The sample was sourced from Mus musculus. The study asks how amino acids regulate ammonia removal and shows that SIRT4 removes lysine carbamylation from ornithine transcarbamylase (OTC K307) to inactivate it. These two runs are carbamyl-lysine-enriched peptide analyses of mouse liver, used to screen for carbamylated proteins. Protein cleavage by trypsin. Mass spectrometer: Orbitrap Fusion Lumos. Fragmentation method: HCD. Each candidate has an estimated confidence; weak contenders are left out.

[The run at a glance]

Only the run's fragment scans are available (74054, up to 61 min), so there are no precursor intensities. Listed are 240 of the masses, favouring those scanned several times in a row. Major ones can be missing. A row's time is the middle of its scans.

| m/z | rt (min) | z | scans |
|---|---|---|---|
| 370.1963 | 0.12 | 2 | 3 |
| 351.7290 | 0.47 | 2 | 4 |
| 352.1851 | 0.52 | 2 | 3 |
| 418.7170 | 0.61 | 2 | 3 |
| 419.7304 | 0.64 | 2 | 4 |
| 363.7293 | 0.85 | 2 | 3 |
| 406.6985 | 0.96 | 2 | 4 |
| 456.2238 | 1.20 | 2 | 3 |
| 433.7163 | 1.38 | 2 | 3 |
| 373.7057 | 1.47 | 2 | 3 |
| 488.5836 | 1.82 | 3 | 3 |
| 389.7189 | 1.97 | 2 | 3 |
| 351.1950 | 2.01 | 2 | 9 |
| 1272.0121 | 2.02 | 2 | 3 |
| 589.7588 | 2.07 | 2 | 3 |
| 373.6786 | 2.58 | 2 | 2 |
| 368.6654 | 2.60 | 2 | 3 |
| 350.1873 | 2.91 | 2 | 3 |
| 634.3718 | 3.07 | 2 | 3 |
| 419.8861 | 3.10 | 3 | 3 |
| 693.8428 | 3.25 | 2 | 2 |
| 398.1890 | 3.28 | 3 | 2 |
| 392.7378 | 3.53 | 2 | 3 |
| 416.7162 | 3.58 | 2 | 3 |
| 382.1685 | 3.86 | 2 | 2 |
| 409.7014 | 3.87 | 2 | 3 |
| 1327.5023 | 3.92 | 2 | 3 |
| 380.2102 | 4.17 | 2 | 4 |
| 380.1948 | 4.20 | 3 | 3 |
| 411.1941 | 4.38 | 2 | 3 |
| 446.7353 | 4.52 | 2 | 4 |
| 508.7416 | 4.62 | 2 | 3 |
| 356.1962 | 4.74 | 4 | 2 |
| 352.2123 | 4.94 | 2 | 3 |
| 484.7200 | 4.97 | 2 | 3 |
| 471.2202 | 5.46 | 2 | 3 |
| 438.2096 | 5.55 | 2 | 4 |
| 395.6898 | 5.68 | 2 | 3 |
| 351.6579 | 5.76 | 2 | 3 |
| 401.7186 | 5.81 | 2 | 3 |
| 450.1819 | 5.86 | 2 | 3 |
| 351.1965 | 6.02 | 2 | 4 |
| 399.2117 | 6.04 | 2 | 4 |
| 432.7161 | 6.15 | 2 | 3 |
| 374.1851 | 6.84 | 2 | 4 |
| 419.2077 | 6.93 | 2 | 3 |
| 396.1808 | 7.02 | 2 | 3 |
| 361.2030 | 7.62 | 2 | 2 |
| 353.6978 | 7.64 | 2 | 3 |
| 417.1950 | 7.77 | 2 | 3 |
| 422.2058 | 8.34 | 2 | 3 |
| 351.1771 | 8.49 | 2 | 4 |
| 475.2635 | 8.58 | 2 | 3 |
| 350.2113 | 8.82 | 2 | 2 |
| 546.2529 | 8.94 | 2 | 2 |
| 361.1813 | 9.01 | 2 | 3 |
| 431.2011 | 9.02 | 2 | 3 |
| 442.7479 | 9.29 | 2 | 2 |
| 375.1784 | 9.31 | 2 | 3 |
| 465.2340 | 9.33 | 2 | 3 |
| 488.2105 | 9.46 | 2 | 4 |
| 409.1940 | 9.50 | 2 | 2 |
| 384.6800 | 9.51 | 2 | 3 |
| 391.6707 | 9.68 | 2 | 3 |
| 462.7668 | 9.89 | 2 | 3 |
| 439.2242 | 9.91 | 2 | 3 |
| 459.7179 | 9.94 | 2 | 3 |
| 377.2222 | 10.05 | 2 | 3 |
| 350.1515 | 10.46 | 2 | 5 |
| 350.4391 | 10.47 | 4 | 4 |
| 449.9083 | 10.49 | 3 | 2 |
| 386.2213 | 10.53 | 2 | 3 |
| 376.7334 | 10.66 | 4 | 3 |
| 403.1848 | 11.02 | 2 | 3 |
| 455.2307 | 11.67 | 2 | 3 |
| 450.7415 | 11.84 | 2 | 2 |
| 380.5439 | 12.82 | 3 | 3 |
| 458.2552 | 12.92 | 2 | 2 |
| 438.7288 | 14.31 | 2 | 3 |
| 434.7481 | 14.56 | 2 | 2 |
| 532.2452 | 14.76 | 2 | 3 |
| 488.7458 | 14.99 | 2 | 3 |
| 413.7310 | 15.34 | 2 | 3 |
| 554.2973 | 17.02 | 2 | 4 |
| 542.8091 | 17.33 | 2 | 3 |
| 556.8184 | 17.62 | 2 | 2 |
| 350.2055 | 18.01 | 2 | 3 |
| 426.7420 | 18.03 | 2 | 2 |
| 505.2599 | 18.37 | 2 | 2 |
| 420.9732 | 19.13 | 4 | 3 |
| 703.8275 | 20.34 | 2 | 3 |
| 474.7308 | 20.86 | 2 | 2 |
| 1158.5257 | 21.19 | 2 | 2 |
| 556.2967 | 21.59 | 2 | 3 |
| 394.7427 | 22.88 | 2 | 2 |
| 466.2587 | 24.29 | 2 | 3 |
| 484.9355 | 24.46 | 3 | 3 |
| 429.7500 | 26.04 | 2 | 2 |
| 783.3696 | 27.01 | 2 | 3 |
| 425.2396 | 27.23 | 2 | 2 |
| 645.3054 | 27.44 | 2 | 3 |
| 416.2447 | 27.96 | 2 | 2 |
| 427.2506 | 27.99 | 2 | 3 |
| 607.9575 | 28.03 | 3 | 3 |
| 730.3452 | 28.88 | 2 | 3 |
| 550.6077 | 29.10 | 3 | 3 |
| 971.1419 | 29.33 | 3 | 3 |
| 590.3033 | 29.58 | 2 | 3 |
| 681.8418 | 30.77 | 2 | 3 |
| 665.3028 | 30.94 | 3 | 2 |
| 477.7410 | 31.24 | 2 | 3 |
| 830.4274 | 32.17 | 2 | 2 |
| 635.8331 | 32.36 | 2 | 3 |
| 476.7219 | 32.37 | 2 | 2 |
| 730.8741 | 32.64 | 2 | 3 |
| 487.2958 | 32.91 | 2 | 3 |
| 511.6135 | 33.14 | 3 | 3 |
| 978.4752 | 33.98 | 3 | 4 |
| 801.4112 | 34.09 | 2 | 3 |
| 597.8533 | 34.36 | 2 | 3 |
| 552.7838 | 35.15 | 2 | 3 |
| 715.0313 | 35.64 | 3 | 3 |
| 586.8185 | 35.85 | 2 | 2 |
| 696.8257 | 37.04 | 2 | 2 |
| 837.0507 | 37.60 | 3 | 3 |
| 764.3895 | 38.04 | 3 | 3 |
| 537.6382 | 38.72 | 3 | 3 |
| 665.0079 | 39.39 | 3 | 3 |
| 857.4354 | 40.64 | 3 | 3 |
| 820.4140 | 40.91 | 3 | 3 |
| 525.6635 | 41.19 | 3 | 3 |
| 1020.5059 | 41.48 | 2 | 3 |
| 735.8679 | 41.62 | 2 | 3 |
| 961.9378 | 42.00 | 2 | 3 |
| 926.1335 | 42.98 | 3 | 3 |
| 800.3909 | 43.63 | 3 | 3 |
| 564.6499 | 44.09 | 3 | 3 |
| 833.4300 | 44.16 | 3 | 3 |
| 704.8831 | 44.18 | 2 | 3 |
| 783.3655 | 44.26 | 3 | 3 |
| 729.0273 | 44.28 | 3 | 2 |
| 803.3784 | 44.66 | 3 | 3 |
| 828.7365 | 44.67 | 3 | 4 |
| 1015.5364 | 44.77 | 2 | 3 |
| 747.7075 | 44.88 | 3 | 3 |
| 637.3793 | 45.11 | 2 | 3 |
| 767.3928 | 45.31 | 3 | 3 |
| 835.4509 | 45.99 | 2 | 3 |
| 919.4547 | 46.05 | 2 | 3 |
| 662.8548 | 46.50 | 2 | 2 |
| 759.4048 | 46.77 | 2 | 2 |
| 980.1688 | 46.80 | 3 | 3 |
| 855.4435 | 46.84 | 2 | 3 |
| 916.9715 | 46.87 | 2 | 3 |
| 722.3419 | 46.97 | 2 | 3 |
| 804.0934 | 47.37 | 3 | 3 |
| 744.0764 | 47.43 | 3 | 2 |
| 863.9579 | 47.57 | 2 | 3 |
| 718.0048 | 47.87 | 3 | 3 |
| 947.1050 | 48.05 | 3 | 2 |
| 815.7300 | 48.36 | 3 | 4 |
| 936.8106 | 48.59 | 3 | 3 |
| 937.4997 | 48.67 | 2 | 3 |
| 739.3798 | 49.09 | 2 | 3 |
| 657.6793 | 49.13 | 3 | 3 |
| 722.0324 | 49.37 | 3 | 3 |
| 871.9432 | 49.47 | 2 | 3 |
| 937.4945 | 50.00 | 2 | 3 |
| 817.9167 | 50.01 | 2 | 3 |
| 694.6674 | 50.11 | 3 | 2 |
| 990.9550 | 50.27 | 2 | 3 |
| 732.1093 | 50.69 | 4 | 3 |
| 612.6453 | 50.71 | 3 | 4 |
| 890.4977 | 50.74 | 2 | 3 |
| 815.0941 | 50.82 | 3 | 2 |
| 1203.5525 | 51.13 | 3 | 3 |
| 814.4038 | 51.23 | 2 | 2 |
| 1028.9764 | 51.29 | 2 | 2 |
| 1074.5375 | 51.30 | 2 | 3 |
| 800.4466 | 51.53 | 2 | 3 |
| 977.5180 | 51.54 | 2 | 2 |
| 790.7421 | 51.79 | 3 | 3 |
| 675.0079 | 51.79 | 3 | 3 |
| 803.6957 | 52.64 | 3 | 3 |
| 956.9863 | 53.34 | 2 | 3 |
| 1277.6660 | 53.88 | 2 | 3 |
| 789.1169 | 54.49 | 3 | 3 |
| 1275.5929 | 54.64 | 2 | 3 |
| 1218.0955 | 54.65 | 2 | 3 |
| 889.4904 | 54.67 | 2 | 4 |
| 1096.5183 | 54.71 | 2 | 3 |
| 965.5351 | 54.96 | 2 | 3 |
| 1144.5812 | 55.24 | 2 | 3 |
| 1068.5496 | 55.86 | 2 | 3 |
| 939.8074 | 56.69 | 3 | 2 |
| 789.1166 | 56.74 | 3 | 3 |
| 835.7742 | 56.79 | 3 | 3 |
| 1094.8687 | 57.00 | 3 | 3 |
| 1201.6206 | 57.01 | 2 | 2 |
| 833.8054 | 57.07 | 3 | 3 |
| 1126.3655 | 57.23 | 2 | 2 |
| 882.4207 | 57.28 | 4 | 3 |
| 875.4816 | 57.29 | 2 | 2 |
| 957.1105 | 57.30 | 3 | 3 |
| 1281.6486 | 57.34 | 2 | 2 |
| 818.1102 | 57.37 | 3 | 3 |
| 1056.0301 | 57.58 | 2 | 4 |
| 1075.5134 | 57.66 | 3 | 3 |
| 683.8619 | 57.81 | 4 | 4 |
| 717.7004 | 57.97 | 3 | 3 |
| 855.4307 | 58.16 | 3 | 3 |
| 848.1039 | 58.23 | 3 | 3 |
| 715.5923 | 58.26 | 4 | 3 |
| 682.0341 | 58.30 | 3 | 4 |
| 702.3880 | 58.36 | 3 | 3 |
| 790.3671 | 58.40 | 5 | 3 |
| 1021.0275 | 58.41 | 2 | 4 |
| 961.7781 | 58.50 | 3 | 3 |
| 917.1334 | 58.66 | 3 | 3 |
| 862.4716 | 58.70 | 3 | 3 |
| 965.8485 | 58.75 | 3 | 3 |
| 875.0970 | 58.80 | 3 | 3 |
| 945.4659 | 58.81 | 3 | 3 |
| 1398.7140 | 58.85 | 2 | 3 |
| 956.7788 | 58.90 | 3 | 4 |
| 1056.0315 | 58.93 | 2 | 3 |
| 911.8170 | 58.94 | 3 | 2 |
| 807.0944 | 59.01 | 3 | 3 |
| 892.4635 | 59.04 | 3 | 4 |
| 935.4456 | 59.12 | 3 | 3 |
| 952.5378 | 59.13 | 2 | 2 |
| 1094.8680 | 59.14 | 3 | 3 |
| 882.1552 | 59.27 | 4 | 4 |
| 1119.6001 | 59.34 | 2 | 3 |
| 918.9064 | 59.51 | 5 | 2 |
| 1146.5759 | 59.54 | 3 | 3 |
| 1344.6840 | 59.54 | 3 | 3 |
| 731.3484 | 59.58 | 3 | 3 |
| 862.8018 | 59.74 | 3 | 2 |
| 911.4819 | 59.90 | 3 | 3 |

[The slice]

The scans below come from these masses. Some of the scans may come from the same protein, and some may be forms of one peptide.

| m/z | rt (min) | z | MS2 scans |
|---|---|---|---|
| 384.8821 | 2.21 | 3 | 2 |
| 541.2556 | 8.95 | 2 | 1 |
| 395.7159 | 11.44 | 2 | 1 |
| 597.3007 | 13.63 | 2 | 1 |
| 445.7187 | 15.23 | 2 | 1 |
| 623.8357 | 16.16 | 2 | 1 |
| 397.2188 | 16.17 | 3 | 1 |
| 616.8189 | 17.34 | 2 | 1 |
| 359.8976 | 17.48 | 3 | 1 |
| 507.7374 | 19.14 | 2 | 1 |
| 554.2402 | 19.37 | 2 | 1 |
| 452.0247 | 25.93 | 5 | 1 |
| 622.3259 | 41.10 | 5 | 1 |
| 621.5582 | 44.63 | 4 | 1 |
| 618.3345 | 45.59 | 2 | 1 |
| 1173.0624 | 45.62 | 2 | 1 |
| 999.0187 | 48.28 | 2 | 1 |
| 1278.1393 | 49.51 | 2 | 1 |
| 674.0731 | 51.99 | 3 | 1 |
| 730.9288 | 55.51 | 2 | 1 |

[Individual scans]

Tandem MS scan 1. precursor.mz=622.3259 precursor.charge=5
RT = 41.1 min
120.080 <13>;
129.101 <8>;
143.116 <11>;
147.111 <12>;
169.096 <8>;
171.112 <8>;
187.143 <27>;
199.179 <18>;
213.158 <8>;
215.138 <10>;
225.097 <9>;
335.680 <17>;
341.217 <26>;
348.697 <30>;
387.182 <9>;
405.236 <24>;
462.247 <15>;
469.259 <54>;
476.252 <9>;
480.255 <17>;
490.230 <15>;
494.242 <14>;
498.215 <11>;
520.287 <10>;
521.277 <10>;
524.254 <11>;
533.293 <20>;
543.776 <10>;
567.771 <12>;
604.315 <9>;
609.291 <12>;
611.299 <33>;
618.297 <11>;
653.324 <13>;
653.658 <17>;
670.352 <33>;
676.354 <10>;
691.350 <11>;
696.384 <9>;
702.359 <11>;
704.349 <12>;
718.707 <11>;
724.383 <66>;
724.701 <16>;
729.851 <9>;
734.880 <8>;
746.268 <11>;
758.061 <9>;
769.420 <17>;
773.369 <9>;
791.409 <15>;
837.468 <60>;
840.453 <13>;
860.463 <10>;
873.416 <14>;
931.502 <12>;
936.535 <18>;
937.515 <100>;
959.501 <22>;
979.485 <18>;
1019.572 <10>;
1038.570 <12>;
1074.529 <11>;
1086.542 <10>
What it could be:
1. LLSHC[Carbamidomethyl]LLVTLASH[Carbamidomethyl]HPADFTPAVHASLDK (20%)
2. LLSHC[Carbamidomethyl]LLVTLASHH[Carbamidomethyl]PADFTPAVHASLDK (20%)
3. something unlisted (60%)
Protein: Hemoglobin subunit alpha (Hba, P01942) (or a close relative), if the peptide is right
Identified fragments (best match): 147.111 = y1 | 533.293 = y5 | 670.352 = y6 | 335.680 = y6²⁺ | 769.420 = y7 | 840.453 = y8 | 937.515 = y9 | 469.259 = y9²⁺ | 1038.570 = y10 | 734.880 = y14²⁺ | 979.485 = y18²⁺ | 653.324 = y18³⁺ | 1086.542 = y20²⁺ | 724.701 = y20³⁺ | 611.299 = b5 | 724.383 = b6 | 837.468 = b7 | 936.535 = b8 | 1019.572 = b9-H2O | 199.179 = a2 | 696.384 = a6 | 143.116 = internal AV-CO | 169.096 = internal PA | 171.112 = internal AV | 187.143 = internal TL-CO | 213.158 = internal LV | 215.138 = internal TL | 225.097 = internal SH | 498.215 = internal LSHC[Carbamidomethyl] | 120.080 = immonium F | 653.658 = y18³⁺ isotope

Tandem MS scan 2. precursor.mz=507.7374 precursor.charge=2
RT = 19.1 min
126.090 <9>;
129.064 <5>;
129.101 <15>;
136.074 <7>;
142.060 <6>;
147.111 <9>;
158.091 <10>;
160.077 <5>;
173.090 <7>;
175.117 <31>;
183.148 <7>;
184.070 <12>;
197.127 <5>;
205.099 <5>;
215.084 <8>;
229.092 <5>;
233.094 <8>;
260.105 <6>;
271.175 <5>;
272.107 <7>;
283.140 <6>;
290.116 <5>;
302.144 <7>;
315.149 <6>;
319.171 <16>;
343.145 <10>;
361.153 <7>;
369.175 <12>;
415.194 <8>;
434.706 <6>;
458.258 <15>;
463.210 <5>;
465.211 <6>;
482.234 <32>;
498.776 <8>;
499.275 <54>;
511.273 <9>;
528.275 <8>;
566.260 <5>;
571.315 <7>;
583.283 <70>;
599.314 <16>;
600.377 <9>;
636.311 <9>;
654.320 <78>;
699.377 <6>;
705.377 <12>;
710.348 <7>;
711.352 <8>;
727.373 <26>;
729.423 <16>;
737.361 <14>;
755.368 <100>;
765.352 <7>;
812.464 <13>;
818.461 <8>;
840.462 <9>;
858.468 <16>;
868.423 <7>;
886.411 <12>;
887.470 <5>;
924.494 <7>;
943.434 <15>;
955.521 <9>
What it could be:
1. AGMTATYGSR (99%)
Protein: Plakophilin-2 (Pkp2, Q9CQ73)
Identified fragments: 175.117 = y1 | 319.171 = y3 | 482.234 = y4 | 583.283 = y5 | 654.320 = y6 | 755.368 = y7 | 886.411 = y8 | 943.434 = y9 | 129.064 = b2 | 260.105 = b3 | 361.153 = b4 | 158.091 = y1-NH3 | 302.144 = y3-NH3 | 465.211 = y4-NH3 | 566.260 = y5-NH3 | 283.140 = y5-H2O²⁺ | 636.311 = y6-H2O | 737.361 = y7-H2O | 369.175 = y7-H2O²⁺ | 434.706 = y8-H2O²⁺ | 463.210 = y9-H2O²⁺ | 343.145 = b4-H2O | 173.090 = internal TA | 205.099 = internal MT-CO | 215.084 = internal MT-H2O | 233.094 = internal MT | 272.107 = internal GMT-H2O | 290.116 = internal GMT | 136.074 = immonium Y

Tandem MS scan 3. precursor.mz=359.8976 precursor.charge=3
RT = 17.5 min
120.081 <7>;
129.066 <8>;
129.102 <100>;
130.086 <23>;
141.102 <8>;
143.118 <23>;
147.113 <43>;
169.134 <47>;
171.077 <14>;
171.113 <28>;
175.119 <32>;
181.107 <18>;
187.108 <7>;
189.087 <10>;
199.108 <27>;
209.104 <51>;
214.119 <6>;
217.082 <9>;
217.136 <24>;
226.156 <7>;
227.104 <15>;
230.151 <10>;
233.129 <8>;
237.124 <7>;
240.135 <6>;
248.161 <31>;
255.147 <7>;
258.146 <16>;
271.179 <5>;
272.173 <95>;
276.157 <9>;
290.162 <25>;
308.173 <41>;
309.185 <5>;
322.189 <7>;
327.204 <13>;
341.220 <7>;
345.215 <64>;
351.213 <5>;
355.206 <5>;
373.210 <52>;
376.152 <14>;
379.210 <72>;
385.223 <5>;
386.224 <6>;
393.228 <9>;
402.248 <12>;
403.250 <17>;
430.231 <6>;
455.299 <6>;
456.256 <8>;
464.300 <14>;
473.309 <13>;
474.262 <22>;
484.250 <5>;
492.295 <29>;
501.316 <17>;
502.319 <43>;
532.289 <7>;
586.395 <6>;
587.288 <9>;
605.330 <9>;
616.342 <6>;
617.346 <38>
What it could be:
1. HAVALLKPTK (99%)
Protein: Ubiquinone biosynthesis monooxygenase COQ6, mitochondrial (Coq6, Q8R1S0)
Identified fragments: 147.113 = y1 | 248.161 = y2 | 345.215 = y3 | 473.309 = y4 | 586.395 = y5 | 209.104 = b2 | 308.173 = b3 | 379.210 = b4 | 492.295 = b5 | 129.102 = y1-H2O | 130.086 = y1-NH3 | 230.151 = y2-H2O | 327.204 = y3-H2O | 455.299 = y4-H2O | 290.162 = b3-H2O | 181.107 = a2 | 351.213 = a4 | 464.300 = a5

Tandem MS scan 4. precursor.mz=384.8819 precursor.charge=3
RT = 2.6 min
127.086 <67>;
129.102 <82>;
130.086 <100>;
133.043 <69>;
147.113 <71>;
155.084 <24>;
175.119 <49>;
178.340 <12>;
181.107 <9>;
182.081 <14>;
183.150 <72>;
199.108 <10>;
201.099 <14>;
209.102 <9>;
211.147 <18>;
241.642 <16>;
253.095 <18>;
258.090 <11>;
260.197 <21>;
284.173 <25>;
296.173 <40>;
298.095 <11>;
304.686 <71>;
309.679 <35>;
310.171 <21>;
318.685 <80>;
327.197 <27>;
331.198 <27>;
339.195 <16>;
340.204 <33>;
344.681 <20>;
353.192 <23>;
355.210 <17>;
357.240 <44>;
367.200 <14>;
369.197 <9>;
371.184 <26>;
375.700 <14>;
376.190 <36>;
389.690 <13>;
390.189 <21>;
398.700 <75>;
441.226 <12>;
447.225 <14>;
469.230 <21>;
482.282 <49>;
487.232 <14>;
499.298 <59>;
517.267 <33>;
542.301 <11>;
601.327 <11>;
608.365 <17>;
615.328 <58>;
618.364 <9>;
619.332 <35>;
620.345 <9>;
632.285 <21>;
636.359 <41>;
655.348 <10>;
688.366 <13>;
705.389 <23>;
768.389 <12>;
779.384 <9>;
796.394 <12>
What it could be:
1. KRVDHC[Carbamidomethyl]PIK (99%)
Protein: Peptidyl-prolyl cis-trans isomerase FKBP2 (Fkbp2, P45878)
Identified fragments: 147.113 = y1 | 260.197 = y2 | 499.298 = b4 | 636.359 = b5 | 318.685 = b5²⁺ | 796.394 = b6 | 398.700 = b6²⁺ | 447.225 = b7²⁺ | 129.102 = y1-H2O | 130.086 = y1-NH3 | 482.282 = b4-NH3 | 241.642 = b4-NH3²⁺ | 619.332 = b5-NH3 | 309.679 = b5-H2O²⁺ | 310.171 = b5-NH3²⁺ | 389.690 = b6-H2O²⁺ | 390.189 = b6-NH3²⁺ | 608.365 = a5 | 133.043 = immonium C(cam)

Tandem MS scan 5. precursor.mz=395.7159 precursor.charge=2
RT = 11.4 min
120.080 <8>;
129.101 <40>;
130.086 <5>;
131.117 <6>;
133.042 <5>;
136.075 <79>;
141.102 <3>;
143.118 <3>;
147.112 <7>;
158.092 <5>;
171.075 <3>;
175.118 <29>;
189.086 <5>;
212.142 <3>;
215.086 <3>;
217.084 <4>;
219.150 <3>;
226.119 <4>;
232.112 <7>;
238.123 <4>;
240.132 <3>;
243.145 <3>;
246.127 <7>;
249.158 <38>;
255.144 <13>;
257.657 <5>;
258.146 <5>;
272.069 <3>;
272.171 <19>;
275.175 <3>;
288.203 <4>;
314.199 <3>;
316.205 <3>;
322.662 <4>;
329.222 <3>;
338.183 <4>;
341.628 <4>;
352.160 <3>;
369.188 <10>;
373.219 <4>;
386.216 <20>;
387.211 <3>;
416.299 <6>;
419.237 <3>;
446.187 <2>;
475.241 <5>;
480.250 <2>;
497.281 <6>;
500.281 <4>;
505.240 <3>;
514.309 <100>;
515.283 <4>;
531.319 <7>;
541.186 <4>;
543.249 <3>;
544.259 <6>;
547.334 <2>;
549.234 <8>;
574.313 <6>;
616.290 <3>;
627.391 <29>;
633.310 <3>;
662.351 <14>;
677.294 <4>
What it could be:
1. KAGDFPR (85%)
2. something unlisted (15%)
Protein: Bis(5'-adenosyl)-triphosphatase (Fhit, O89106)
Identified fragments: 175.118 = y1 | 272.171 = y2 | 419.237 = y3 | 158.092 = y1-NH3 | 255.144 = y2-NH3 | 322.662 = y6-H2O²⁺ | 240.132 = b3-NH3 | 120.080 = immonium F

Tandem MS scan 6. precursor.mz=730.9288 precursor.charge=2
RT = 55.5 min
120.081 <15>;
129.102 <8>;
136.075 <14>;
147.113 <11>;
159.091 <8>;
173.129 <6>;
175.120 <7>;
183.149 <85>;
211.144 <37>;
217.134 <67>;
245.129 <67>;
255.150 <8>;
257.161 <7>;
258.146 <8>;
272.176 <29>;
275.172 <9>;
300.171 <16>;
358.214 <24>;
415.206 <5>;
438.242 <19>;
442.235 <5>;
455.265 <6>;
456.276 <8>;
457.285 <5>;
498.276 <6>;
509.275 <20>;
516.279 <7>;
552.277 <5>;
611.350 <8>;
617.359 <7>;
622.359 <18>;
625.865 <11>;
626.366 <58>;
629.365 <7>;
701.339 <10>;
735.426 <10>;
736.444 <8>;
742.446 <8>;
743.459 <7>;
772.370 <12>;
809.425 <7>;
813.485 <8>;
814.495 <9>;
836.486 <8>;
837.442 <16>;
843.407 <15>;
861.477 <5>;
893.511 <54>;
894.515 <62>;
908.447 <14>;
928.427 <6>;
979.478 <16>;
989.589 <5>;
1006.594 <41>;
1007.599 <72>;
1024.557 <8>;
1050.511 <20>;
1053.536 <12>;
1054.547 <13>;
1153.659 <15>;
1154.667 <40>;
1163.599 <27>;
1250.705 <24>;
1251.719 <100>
What it could be:
1. PLPFLGTILAYQK (99%)
Protein: Cytochrome P450 3A13 (Cyp3a13, Q64464)
Identified fragments: 147.113 = y1 | 275.172 = y2 | 438.242 = y3 | 509.275 = y4 | 622.359 = y5 | 735.426 = y6 | 836.486 = y7 | 893.511 = y8 | 1006.594 = y9 | 1153.659 = y10 | 1250.705 = y11 | 625.865 = y11²⁺ | 211.144 = b2 | 455.265 = b4 | 129.102 = y1-H2O | 257.161 = y2-H2O | 258.146 = y2-NH3 | 617.359 = y11-NH3²⁺ | 183.149 = a2 | 358.214 = internal LPF | 516.279 = internal PFLGT | 629.365 = internal PFLGTI | 120.081 = immonium F | 136.075 = immonium Y | 894.515 = y8 isotope

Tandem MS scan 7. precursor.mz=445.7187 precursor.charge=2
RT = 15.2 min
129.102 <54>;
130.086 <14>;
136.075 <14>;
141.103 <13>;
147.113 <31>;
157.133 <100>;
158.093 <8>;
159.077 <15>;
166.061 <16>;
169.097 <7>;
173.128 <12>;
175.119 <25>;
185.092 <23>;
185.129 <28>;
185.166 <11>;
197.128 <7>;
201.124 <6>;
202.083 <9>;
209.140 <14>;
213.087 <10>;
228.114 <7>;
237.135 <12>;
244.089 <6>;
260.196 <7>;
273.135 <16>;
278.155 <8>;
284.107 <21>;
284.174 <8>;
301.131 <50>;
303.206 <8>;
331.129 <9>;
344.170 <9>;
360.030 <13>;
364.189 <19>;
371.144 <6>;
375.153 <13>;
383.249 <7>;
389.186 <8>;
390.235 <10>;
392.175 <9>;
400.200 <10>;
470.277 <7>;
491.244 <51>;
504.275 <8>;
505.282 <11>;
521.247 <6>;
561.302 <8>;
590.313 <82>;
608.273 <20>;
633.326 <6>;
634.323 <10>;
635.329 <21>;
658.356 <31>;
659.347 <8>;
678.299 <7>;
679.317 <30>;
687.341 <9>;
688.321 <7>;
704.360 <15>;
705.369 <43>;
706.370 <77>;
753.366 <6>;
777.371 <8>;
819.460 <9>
What it could be:
1. YHVVGC[Carbamidomethyl]R (98%)
Protein: Stabilin-1 (Stab1, Q8R4Y4)
Identified fragments: 175.119 = y1 | 392.175 = y3 | 491.244 = y4 | 590.313 = y5 | 364.189 = y6²⁺ | 301.131 = b2 | 400.200 = b3 | 158.093 = y1-NH3 | 375.153 = y3-NH3 | 273.135 = a2 | 136.075 = immonium Y
Looks chimeric with: ALAENSGVK (2+), giving 147.113 = y1 | 185.129 = b2 | 303.206 = y3 | 390.235 = y4 | 633.326 = y6 | 704.360 = y7

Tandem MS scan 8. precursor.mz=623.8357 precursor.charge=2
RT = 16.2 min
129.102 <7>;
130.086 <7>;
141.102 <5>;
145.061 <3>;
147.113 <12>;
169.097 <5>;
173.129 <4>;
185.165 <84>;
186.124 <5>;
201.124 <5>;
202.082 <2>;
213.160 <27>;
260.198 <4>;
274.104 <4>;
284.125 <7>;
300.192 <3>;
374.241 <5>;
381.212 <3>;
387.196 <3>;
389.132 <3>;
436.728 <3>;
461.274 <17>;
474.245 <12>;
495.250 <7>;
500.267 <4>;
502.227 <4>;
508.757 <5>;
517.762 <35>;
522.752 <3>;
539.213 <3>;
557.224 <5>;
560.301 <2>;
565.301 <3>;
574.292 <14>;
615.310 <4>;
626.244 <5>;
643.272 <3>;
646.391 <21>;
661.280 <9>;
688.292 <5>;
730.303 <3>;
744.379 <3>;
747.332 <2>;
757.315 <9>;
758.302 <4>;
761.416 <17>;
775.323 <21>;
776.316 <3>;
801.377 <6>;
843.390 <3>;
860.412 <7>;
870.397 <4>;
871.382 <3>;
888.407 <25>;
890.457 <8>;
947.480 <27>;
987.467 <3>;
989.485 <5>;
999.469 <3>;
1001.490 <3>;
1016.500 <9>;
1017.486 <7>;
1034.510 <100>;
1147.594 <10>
What it could be:
1. VLSGEDK[Carbamidomethyl]SNIK (75%)
2. something unlisted (25%)
Protein: Hemoglobin subunit alpha (Hba, P01942) (or a close relative), if the peptide is right
Identified fragments: 147.113 = y1 | 260.198 = y2 | 374.241 = y3 | 461.274 = y4 | 646.391 = y5 | 761.416 = y6 | 381.212 = y6²⁺ | 890.457 = y7 | 947.480 = y8 | 474.245 = y8²⁺ | 1034.510 = y9 | 517.762 = y9²⁺ | 1147.594 = y10 | 213.160 = b2 | 300.192 = b3 | 987.467 = b9 | 129.102 = y1-H2O | 130.086 = y1-NH3 | 436.728 = y7-H2O²⁺ | 1016.500 = y9-H2O | 1017.486 = y9-NH3 | 508.757 = y9-H2O²⁺ | 565.301 = y10-H2O²⁺ | 185.165 = a2 | 145.061 = internal SG | 173.129 = internal LS-CO | 201.124 = internal LS | 202.082 = internal SN | 274.104 = internal SGE | 387.196 = internal K[Carbamidomethyl]SN | 389.132 = internal SGED | 502.227 = internal DK[Carbamidomethyl]SN

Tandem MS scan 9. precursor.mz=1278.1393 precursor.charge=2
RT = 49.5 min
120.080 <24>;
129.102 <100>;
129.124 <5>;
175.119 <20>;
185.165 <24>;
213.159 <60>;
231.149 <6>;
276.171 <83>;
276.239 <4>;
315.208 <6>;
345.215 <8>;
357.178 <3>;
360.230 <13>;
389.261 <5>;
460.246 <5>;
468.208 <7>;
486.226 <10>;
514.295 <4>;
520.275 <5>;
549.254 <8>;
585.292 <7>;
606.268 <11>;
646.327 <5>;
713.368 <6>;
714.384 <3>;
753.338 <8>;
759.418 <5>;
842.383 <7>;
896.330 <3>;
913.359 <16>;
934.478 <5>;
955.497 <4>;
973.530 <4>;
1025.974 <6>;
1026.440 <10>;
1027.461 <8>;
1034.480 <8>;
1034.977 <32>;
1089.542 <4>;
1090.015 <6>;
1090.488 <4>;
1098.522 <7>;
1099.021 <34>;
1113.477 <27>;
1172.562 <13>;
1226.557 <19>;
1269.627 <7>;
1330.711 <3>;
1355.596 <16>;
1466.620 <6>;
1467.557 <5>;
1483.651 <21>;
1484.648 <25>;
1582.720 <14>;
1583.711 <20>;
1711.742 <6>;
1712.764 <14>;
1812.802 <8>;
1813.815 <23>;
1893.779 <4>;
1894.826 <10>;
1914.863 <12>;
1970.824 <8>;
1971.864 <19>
What it could be:
1. VLFKPGTTEVQELSLC[Carbamidomethyl]FGGMADR (99%)
Protein: Xanthine dehydrogenase/oxidase (Xdh, Q00519)
Identified fragments: 175.119 = y1 | 549.254 = y5 | 606.268 = y6 | 753.338 = y7 | 913.359 = y8 | 1026.440 = y9 | 1113.477 = y10 | 1226.557 = y11 | 1355.596 = y12 | 1483.651 = y13 | 1582.720 = y14 | 1812.802 = y16 | 1034.480 = y19²⁺ | 1098.522 = y20²⁺ | 213.159 = b2 | 360.230 = b3 | 973.530 = b9 | 896.330 = y8-NH3 | 1466.620 = y13-NH3 | 1025.974 = y19-NH3²⁺ | 1090.015 = y20-NH3²⁺ | 1089.542 = b20-NH3²⁺ | 185.165 = a2 | 1269.627 = precursor-NH3²⁺ | 357.178 = internal EVQ | 120.080 = immonium F | 1484.648 = y13 isotope | 1583.711 = y14 isotope

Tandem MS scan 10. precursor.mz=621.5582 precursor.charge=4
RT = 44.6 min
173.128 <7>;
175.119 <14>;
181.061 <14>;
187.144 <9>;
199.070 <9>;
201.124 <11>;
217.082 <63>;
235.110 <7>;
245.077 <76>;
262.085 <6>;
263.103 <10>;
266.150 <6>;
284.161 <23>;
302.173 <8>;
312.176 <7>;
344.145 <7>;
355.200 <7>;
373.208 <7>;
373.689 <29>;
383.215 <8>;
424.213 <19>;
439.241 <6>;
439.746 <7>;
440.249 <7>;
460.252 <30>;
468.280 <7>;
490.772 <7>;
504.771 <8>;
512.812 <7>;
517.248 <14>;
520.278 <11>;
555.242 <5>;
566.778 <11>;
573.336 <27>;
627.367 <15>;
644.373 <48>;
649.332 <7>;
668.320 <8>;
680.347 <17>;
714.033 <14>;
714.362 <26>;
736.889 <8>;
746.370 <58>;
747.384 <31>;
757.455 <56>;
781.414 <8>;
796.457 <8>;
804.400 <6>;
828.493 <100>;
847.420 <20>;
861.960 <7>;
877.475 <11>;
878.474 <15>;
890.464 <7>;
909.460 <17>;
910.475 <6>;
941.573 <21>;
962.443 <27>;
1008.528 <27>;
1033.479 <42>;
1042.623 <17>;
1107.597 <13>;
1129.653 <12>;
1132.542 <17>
What it could be:
1. DEVTC[Carbamidomethyl]VGHIIGAVVADTPEHAHR (99%)
Protein: Xanthine dehydrogenase/oxidase (Xdh, Q00519)
Identified fragments: 175.119 = y1 | 312.176 = y2 | 383.215 = y3 | 520.278 = y4 | 746.370 = y6 | 373.689 = y6²⁺ | 847.420 = y7 | 424.213 = y7²⁺ | 962.443 = y8 | 1033.479 = y9 | 517.248 = y9²⁺ | 1132.542 = y10 | 566.778 = y10²⁺ | 680.347 = y13²⁺ | 736.889 = y14²⁺ | 861.960 = y16²⁺ | 890.464 = y17²⁺ | 714.033 = y20³⁺ | 245.077 = b2 | 344.145 = b3 | 217.082 = a2 | 262.085 = internal TC[Carbamidomethyl] | 714.362 = y20³⁺ isotope
Looks chimeric with: LSTIALALGVER (2+), giving 201.124 = b2 | 302.173 = b3 | 460.252 = y4 | 573.336 = y5 | 644.373 = y6 | 757.455 = y7 | 828.493 = y8 | 941.573 = y9 | 1042.623 = y10 | 1129.653 = y11

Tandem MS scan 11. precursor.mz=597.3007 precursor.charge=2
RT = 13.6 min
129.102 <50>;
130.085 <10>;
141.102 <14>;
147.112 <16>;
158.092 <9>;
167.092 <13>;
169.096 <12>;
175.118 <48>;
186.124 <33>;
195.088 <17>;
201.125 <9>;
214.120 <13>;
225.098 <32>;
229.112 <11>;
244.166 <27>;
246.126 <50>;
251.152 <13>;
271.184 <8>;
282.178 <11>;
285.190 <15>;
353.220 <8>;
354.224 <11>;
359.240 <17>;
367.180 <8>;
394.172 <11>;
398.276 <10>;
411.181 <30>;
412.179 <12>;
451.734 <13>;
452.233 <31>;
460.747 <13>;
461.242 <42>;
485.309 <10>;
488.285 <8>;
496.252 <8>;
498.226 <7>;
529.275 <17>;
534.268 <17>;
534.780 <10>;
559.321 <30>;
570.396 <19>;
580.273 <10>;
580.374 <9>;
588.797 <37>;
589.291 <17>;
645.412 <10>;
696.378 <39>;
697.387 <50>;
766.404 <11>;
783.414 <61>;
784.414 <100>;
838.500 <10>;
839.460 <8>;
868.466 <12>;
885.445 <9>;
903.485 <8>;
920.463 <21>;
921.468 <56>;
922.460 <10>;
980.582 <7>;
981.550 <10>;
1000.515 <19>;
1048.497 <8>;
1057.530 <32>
What it could be:
1. C[Carbamidomethyl]LHSHAEALR (90%)
Protein: Stabilin-1 (Stab1, Q8R4Y4)
Identified fragments: 175.118 = y1 | 359.240 = y3 | 488.285 = y4 | 559.321 = y5 | 696.378 = y6 | 783.414 = y7 | 920.463 = y8 | 460.747 = y8²⁺ | 411.181 = b3 | 158.092 = y1-NH3 | 451.734 = y8-H2O²⁺ | 452.233 = y8-NH3²⁺ | 246.126 = a2

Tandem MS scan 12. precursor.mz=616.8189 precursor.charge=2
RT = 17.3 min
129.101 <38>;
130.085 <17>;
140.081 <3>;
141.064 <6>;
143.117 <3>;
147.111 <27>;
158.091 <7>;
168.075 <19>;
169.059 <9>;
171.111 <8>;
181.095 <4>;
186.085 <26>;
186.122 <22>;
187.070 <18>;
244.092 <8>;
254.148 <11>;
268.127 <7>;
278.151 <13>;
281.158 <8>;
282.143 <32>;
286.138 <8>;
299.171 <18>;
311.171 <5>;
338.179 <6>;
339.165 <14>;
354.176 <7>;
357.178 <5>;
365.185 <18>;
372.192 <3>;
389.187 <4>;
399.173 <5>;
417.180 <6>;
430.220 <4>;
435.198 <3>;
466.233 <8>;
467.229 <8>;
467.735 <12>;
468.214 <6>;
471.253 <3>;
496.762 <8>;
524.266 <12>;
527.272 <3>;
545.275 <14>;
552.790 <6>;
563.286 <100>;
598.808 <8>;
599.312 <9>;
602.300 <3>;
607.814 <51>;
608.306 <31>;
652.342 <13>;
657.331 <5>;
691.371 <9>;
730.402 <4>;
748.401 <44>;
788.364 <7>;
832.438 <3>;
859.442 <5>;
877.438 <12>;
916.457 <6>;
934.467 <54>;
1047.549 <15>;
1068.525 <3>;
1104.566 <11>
What it could be:
1. QGLGEGKPTSMK (99%)
Protein: Cytochrome P450 3A13 (Cyp3a13, Q64464)
Identified fragments: 147.111 = y1 | 278.151 = y2 | 365.185 = y3 | 466.233 = y4 | 563.286 = y5 | 691.371 = y6 | 748.401 = y7 | 877.438 = y8 | 934.467 = y9 | 467.735 = y9²⁺ | 1047.549 = y10 | 1104.566 = y11 | 552.790 = y11²⁺ | 186.085 = b2 | 299.171 = b3 | 129.101 = y1-H2O | 130.085 = y1-NH3 | 545.275 = y5-H2O | 730.402 = y7-H2O | 859.442 = y8-H2O | 430.220 = y8-H2O²⁺ | 916.457 = y9-H2O | 168.075 = b2-H2O | 169.059 = b2-NH3 | 281.158 = b3-H2O | 282.143 = b3-NH3 | 338.179 = b4-H2O | 339.165 = b4-NH3 | 467.229 = b5-H2O | 468.214 = b5-NH3 | 652.342 = b7-H2O | 1068.525 = b11-H2O | 158.091 = a2 | 607.814 = precursor-H2O²⁺ | 608.306 = precursor-NH3²⁺ | 143.117 = internal GL-CO | 171.111 = internal GL | 186.122 = internal GK | 187.070 = internal GE | 244.092 = internal GEG | 268.127 = internal PTS-H2O | 286.138 = internal PTS | 357.178 = internal GLGE | 417.180 = internal PTSM

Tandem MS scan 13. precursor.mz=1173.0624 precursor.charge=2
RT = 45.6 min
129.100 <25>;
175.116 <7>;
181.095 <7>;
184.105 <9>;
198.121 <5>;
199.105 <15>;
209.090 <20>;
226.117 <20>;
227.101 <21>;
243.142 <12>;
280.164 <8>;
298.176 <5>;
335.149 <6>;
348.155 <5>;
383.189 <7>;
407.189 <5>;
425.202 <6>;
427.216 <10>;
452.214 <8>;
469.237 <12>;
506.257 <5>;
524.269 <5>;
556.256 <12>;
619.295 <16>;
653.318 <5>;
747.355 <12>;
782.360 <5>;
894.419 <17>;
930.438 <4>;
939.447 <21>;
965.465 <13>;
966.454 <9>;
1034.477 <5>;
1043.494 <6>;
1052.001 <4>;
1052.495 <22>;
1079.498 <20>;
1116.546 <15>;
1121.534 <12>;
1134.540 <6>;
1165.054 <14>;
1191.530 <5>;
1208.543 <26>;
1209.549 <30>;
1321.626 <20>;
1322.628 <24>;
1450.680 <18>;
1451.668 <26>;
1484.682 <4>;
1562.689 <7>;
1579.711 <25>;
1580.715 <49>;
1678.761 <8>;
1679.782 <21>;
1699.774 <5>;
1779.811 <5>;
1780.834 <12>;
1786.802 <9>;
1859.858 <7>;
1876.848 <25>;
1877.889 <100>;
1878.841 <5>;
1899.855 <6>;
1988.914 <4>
What it could be:
1. NKPEPTVEEIENAFQGNLC[Carbamidomethyl]R (99%)
Protein: Xanthine dehydrogenase/oxidase (Xdh, Q00519)
Identified fragments: 175.116 = y1 | 335.149 = y2 | 619.295 = y5 | 747.355 = y6 | 894.419 = y7 | 965.465 = y8 | 1079.498 = y9 | 1208.543 = y10 | 1321.626 = y11 | 1450.680 = y12 | 1579.711 = y13 | 1678.761 = y14 | 1779.811 = y15 | 1052.001 = y18²⁺ | 243.142 = b2 | 469.237 = b4 | 1191.530 = y10-NH3 | 1562.689 = y13-NH3 | 1859.858 = y16-NH3 | 930.438 = y16-NH3²⁺ | 1988.914 = y17-NH3 | 1043.494 = y18-NH3²⁺ | 226.117 = b2-NH3 | 452.214 = b4-NH3 | 280.164 = internal PTV-H2O | 298.176 = internal PTV | 425.202 = internal PEPT | 427.216 = internal EPTV | 524.269 = internal PEPTV | 556.256 = internal PTVEE | 1209.549 = y10 isotope | 1322.628 = y11 isotope

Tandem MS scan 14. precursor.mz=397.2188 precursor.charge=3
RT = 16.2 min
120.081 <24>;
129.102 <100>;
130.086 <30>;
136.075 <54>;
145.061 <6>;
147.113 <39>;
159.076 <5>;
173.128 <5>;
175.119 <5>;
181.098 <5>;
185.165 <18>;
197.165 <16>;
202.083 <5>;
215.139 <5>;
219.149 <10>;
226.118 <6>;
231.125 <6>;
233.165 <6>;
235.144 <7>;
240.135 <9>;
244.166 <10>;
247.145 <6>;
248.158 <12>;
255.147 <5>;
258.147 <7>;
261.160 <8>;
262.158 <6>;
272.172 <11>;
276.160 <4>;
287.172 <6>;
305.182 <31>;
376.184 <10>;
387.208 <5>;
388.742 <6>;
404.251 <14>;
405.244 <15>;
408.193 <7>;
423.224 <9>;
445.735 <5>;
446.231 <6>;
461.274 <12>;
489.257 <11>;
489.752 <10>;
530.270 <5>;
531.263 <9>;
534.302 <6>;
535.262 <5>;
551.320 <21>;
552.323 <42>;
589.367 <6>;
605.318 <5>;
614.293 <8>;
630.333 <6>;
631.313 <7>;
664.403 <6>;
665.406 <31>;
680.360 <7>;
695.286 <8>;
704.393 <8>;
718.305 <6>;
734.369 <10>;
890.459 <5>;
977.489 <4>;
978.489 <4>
What it could be:
1. VLSGEDKSNIK (99%)
Protein: Hemoglobin subunit alpha (Hba, P01942) (or a close relative)
Identified fragments: 147.113 = y1 | 461.274 = y4 | 589.367 = y5 | 704.393 = y6 | 890.459 = y8 | 445.735 = y8²⁺ | 977.489 = y9 | 129.102 = y1-H2O | 130.086 = y1-NH3 | 185.165 = a2 | 978.489 = y9 isotope
Looks chimeric with: KIFVGTK (2+), giving 305.182 = y3 | 404.251 = y4 | 551.320 = y5 | 664.403 = y6

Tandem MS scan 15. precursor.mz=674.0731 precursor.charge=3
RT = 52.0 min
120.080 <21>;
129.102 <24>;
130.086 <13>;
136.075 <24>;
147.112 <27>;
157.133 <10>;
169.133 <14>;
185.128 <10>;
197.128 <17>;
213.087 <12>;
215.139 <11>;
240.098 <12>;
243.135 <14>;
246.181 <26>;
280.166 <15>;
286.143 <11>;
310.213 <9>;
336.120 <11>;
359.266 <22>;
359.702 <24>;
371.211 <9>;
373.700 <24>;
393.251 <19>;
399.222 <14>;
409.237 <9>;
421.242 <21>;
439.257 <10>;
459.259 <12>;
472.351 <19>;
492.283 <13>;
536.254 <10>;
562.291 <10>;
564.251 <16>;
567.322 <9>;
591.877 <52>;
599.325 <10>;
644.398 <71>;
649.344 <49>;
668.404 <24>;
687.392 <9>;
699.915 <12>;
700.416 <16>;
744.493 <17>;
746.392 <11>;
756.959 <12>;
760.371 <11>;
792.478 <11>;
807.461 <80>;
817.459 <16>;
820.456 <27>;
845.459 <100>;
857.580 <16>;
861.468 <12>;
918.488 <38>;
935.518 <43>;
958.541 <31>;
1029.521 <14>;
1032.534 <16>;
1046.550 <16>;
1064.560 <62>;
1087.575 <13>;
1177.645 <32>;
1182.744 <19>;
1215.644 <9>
What it could be:
1. QPVLAITDPDIIK[Carbamidomethyl]TVLVK (40%)
2. something unlisted (60%)
Protein: Cytochrome P450 3A13 (Cyp3a13, Q64464), if the peptide is right
Identified fragments: 147.112 = y1 | 246.181 = y2 | 359.266 = y3 | 744.493 = y6 | 857.580 = y7 | 1182.744 = y10 | 591.877 = y10²⁺ | 699.915 = y12²⁺ | 935.518 = b9 | 129.102 = y1-H2O | 130.086 = y1-NH3 | 421.242 = b4-NH3 | 492.283 = b5-NH3 | 820.456 = b8-H2O | 918.488 = b9-NH3 | 1032.534 = b10-H2O | 668.404 = precursor-NH3³⁺ | 310.213 = internal PVL | 439.257 = internal PDII | 700.416 = y12²⁺ isotope

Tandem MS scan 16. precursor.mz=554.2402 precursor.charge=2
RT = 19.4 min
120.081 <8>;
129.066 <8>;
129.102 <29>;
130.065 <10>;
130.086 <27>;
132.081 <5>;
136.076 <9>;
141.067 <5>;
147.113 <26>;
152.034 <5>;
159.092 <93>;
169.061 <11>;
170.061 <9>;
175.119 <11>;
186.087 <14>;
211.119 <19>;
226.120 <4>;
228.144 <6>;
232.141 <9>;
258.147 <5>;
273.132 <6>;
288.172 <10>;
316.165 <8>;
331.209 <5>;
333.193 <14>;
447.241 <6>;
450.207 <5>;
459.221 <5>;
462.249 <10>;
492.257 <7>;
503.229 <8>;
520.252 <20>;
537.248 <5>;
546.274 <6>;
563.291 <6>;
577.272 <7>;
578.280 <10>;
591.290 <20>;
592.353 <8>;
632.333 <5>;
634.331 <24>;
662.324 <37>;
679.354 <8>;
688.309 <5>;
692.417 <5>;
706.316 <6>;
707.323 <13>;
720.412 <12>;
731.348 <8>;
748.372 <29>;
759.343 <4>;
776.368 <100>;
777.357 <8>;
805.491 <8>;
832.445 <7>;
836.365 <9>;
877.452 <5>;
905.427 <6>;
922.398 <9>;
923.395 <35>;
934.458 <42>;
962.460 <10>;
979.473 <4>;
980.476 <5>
What it could be:
1. GQSEEDMVGR (90%)
Protein: Xanthine dehydrogenase/oxidase (Xdh, Q00519)
Identified fragments: 175.119 = y1 | 232.141 = y2 | 331.209 = y3 | 462.249 = y4 | 577.272 = y5 | 706.316 = y6 | 922.398 = y8 | 186.087 = b2 | 688.309 = y6-H2O | 169.061 = b2-NH3

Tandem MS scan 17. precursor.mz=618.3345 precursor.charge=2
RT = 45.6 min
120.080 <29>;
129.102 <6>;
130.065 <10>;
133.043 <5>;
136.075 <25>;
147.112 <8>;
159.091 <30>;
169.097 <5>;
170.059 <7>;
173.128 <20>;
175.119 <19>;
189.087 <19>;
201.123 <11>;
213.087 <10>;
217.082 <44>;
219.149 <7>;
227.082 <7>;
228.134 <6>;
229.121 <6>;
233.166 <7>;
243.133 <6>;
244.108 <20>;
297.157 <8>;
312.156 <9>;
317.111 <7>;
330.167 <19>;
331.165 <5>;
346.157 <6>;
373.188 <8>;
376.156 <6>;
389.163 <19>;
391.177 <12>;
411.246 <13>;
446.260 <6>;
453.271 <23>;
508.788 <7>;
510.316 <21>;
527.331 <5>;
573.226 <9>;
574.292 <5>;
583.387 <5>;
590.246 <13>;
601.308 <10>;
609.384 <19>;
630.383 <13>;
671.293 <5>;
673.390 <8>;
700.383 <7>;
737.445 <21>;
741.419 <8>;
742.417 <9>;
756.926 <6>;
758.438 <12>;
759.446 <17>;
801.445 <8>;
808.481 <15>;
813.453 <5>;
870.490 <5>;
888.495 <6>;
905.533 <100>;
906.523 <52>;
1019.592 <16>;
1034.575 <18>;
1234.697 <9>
What it could be:
1. SELFQALEAVK isolated at M+1 (90%)
Protein: C-type lectin domain family 4 member G (Clec4g, Q8BNX1)
Identified fragments: 147.112 = y1 | 446.260 = y4 | 630.383 = y6 | 758.438 = y7 | 217.082 = b2 | 330.167 = b3 | 129.102 = y1-H2O | 741.419 = y7-NH3 | 888.495 = y8-NH3 | 312.156 = b3-H2O | 189.087 = a2 | 120.080 = immonium F | 742.417 = y7-NH3 isotope | 759.446 = y7 isotope

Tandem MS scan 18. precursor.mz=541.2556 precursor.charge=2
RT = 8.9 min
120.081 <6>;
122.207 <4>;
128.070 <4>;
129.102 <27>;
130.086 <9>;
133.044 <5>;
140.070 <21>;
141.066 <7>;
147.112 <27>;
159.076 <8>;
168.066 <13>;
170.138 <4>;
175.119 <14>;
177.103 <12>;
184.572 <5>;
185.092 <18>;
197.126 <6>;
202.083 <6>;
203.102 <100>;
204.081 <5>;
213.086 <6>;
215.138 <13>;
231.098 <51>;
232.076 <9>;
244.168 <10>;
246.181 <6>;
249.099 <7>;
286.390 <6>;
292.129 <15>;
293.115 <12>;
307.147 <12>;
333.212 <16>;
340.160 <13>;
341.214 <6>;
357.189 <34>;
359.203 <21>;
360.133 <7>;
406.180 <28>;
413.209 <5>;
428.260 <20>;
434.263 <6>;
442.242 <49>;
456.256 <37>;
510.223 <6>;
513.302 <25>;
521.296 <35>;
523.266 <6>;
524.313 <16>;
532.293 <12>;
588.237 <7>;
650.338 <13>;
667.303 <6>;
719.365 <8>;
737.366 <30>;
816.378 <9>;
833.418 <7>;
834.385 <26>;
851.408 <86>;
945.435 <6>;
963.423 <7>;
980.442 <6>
What it could be:
1. TENSESTSVK (99%)
Protein: Thymocyte nuclear protein 1 (Thyn1, Q91YJ3)
Identified fragments: 147.112 = y1 | 246.181 = y2 | 333.212 = y3 | 434.263 = y4 | 521.296 = y5 | 650.338 = y6 | 737.366 = y7 | 851.408 = y8 | 980.442 = y9 | 231.098 = b2 | 129.102 = y1-H2O | 130.086 = y1-NH3 | 719.365 = y7-H2O | 834.385 = y8-NH3 | 963.423 = y9-NH3 | 213.086 = b2-H2O | 203.102 = a2 | 202.083 = internal NS

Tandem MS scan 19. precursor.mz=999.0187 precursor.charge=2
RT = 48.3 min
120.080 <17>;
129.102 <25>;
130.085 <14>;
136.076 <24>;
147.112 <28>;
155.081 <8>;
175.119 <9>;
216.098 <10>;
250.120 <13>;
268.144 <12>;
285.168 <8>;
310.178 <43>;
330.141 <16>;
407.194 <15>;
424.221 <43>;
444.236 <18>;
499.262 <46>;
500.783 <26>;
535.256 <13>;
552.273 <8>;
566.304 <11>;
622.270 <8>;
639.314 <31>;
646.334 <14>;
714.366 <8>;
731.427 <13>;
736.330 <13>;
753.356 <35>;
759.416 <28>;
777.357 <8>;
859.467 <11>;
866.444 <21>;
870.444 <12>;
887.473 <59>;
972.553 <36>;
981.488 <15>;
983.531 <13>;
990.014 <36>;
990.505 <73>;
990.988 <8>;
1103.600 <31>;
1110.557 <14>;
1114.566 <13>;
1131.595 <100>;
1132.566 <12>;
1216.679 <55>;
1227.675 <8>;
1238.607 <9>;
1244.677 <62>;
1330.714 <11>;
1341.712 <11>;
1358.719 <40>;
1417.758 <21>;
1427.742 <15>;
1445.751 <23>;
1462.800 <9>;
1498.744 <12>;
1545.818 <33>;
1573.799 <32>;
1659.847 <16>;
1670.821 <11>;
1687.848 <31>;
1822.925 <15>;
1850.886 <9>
What it could be:
1. QRVDFLQLMINSQNYK (99%)
Protein: Cytochrome P450 3A13 (Cyp3a13, Q64464)
Identified fragments: 147.112 = y1 | 310.178 = y2 | 424.221 = y3 | 552.273 = y4 | 639.314 = y5 | 753.356 = y6 | 866.444 = y7 | 1110.557 = y9 | 1238.607 = y10 | 1498.744 = y12 | 285.168 = b2 | 499.262 = b4 | 646.334 = b5 | 759.416 = b6 | 887.473 = b7 | 500.783 = b8²⁺ | 1131.595 = b9 | 566.304 = b9²⁺ | 1244.677 = b10 | 1358.719 = b11 | 1445.751 = b12 | 1573.799 = b13 | 1687.848 = b14 | 1850.886 = b15 | 129.102 = y1-H2O | 130.085 = y1-NH3 | 407.194 = y3-NH3 | 535.256 = y4-NH3 | 736.330 = y6-NH3 | 268.144 = b2-NH3 | 870.444 = b7-NH3 | 983.531 = b8-NH3 | 1114.566 = b9-NH3 | 1227.675 = b10-NH3 | 1341.712 = b11-NH3 | 1427.742 = b12-H2O | 714.366 = b12-H2O²⁺ | 1670.821 = b14-NH3 | 1103.600 = a9 | 1216.679 = a10 | 1417.758 = a12 | 1545.818 = a13 | 1822.925 = a15 | 990.014 = precursor-H2O²⁺ | 990.505 = precursor-NH3²⁺ | 216.098 = internal SQ | 330.141 = internal NSQ | 120.080 = immonium F | 136.076 = immonium Y

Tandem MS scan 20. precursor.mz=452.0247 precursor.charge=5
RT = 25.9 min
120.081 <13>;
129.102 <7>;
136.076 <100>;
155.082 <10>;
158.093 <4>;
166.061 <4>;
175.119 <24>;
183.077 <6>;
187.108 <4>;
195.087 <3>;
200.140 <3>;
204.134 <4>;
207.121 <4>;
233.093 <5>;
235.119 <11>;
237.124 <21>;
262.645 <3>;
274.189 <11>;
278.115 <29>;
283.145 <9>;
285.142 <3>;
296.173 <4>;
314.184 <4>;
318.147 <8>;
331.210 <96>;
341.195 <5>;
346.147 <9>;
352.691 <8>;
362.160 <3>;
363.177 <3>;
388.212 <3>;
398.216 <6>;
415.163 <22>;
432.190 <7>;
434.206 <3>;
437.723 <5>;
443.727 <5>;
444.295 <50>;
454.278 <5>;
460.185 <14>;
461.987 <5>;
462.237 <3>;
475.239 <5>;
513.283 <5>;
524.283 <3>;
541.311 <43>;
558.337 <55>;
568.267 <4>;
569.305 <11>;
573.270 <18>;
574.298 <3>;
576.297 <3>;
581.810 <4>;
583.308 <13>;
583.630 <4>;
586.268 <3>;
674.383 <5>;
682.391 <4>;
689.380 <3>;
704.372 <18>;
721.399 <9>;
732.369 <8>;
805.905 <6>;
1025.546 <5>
What it could be:
1. TYFPHFDVSHGSAQVK[Carbamidomethyl]GHGK (40%)
2. something unlisted (60%)
Protein: Hemoglobin subunit alpha (Hba, P01942) (or a close relative), if the peptide is right
Identified fragments: 204.134 = y2 | 341.195 = y3 | 398.216 = y4 | 682.391 = y6 | 1025.546 = y10 | 513.283 = y10²⁺ | 581.810 = y11²⁺ | 388.212 = y11³⁺ | 732.369 = y14²⁺ | 805.905 = y15²⁺ | 129.102 = y1-H2O | 187.108 = y2-NH3 | 237.124 = a2 | 120.081 = immonium F | 136.076 = immonium Y

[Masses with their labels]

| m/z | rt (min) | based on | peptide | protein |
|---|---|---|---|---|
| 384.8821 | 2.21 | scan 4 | KRVDHC[Carbamidomethyl]PIK | Fkbp2 |
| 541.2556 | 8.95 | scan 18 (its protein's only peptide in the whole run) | TENSESTSVK | Thyn1 (rests on one peptide) |
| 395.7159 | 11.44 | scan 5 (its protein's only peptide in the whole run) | KAGDFPR | Fhit (rests on one peptide) |
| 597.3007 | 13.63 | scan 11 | C[Carbamidomethyl]LHSHAEALR | Stab1 |
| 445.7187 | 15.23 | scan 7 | YHVVGC[Carbamidomethyl]R | Stab1 |
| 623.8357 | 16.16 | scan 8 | VLSGEDK[Carbamidomethyl]SNIK (uncertain) | Hba (or a close relative), if the peptide is right |
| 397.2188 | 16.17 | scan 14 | VLSGEDKSNIK | Hba (or a close relative) |
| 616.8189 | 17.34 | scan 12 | QGLGEGKPTSMK | Cyp3a13 |
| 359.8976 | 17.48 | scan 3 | HAVALLKPTK | Coq6 |
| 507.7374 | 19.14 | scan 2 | AGMTATYGSR | Pkp2 |
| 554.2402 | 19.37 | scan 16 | GQSEEDMVGR | Xdh |
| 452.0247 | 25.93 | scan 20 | TYFPHFDVSHGSAQVK[Carbamidomethyl]GHGK (only a guess) | Hba (or a close relative), if the peptide is right |
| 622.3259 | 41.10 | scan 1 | LLSHC[Carbamidomethyl]LLVTLASH[Carbamidomethyl]HPADFTPAVHASLDK (only a guess) | Hba (or a close relative), if the peptide is right |
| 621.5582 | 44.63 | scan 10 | DEVTC[Carbamidomethyl]VGHIIGAVVADTPEHAHR | Xdh |
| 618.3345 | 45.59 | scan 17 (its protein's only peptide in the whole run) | SELFQALEAVK isolated at M+1 | Clec4g (rests on one peptide) |
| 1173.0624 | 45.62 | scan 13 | NKPEPTVEEIENAFQGNLC[Carbamidomethyl]R | Xdh |
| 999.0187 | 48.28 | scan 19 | QRVDFLQLMINSQNYK | Cyp3a13 |
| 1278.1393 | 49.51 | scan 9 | VLFKPGTTEVQELSLC[Carbamidomethyl]FGGMADR | Xdh |
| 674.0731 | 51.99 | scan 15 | QPVLAITDPDIIK[Carbamidomethyl]TVLVK (only a guess) | Cyp3a13, if the peptide is right |
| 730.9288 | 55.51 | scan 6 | PLPFLGTILAYQK | Cyp3a13 |

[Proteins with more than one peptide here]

- Scans 6, 12 and 19: 3 peptides of Cytochrome P450 3A13 (Cyp3a13, Q64464). These scans cover residues 43-55, 162-173 and 267-282 of its 503 residues. Scan 15 may belong here too.
- Scans 7 and 11: 2 peptides of Stabilin-1 (Stab1, Q8R4Y4). These scans cover residues 1261-1270 and 1646-1652 of its 2571 residues.
- Scans 9, 10, 13 and 16: 4 peptides of Xanthine dehydrogenase/oxidase (Xdh, Q00519). These scans cover residues 132-151, 442-464, 569-578 and 661-683 of its 1335 residues.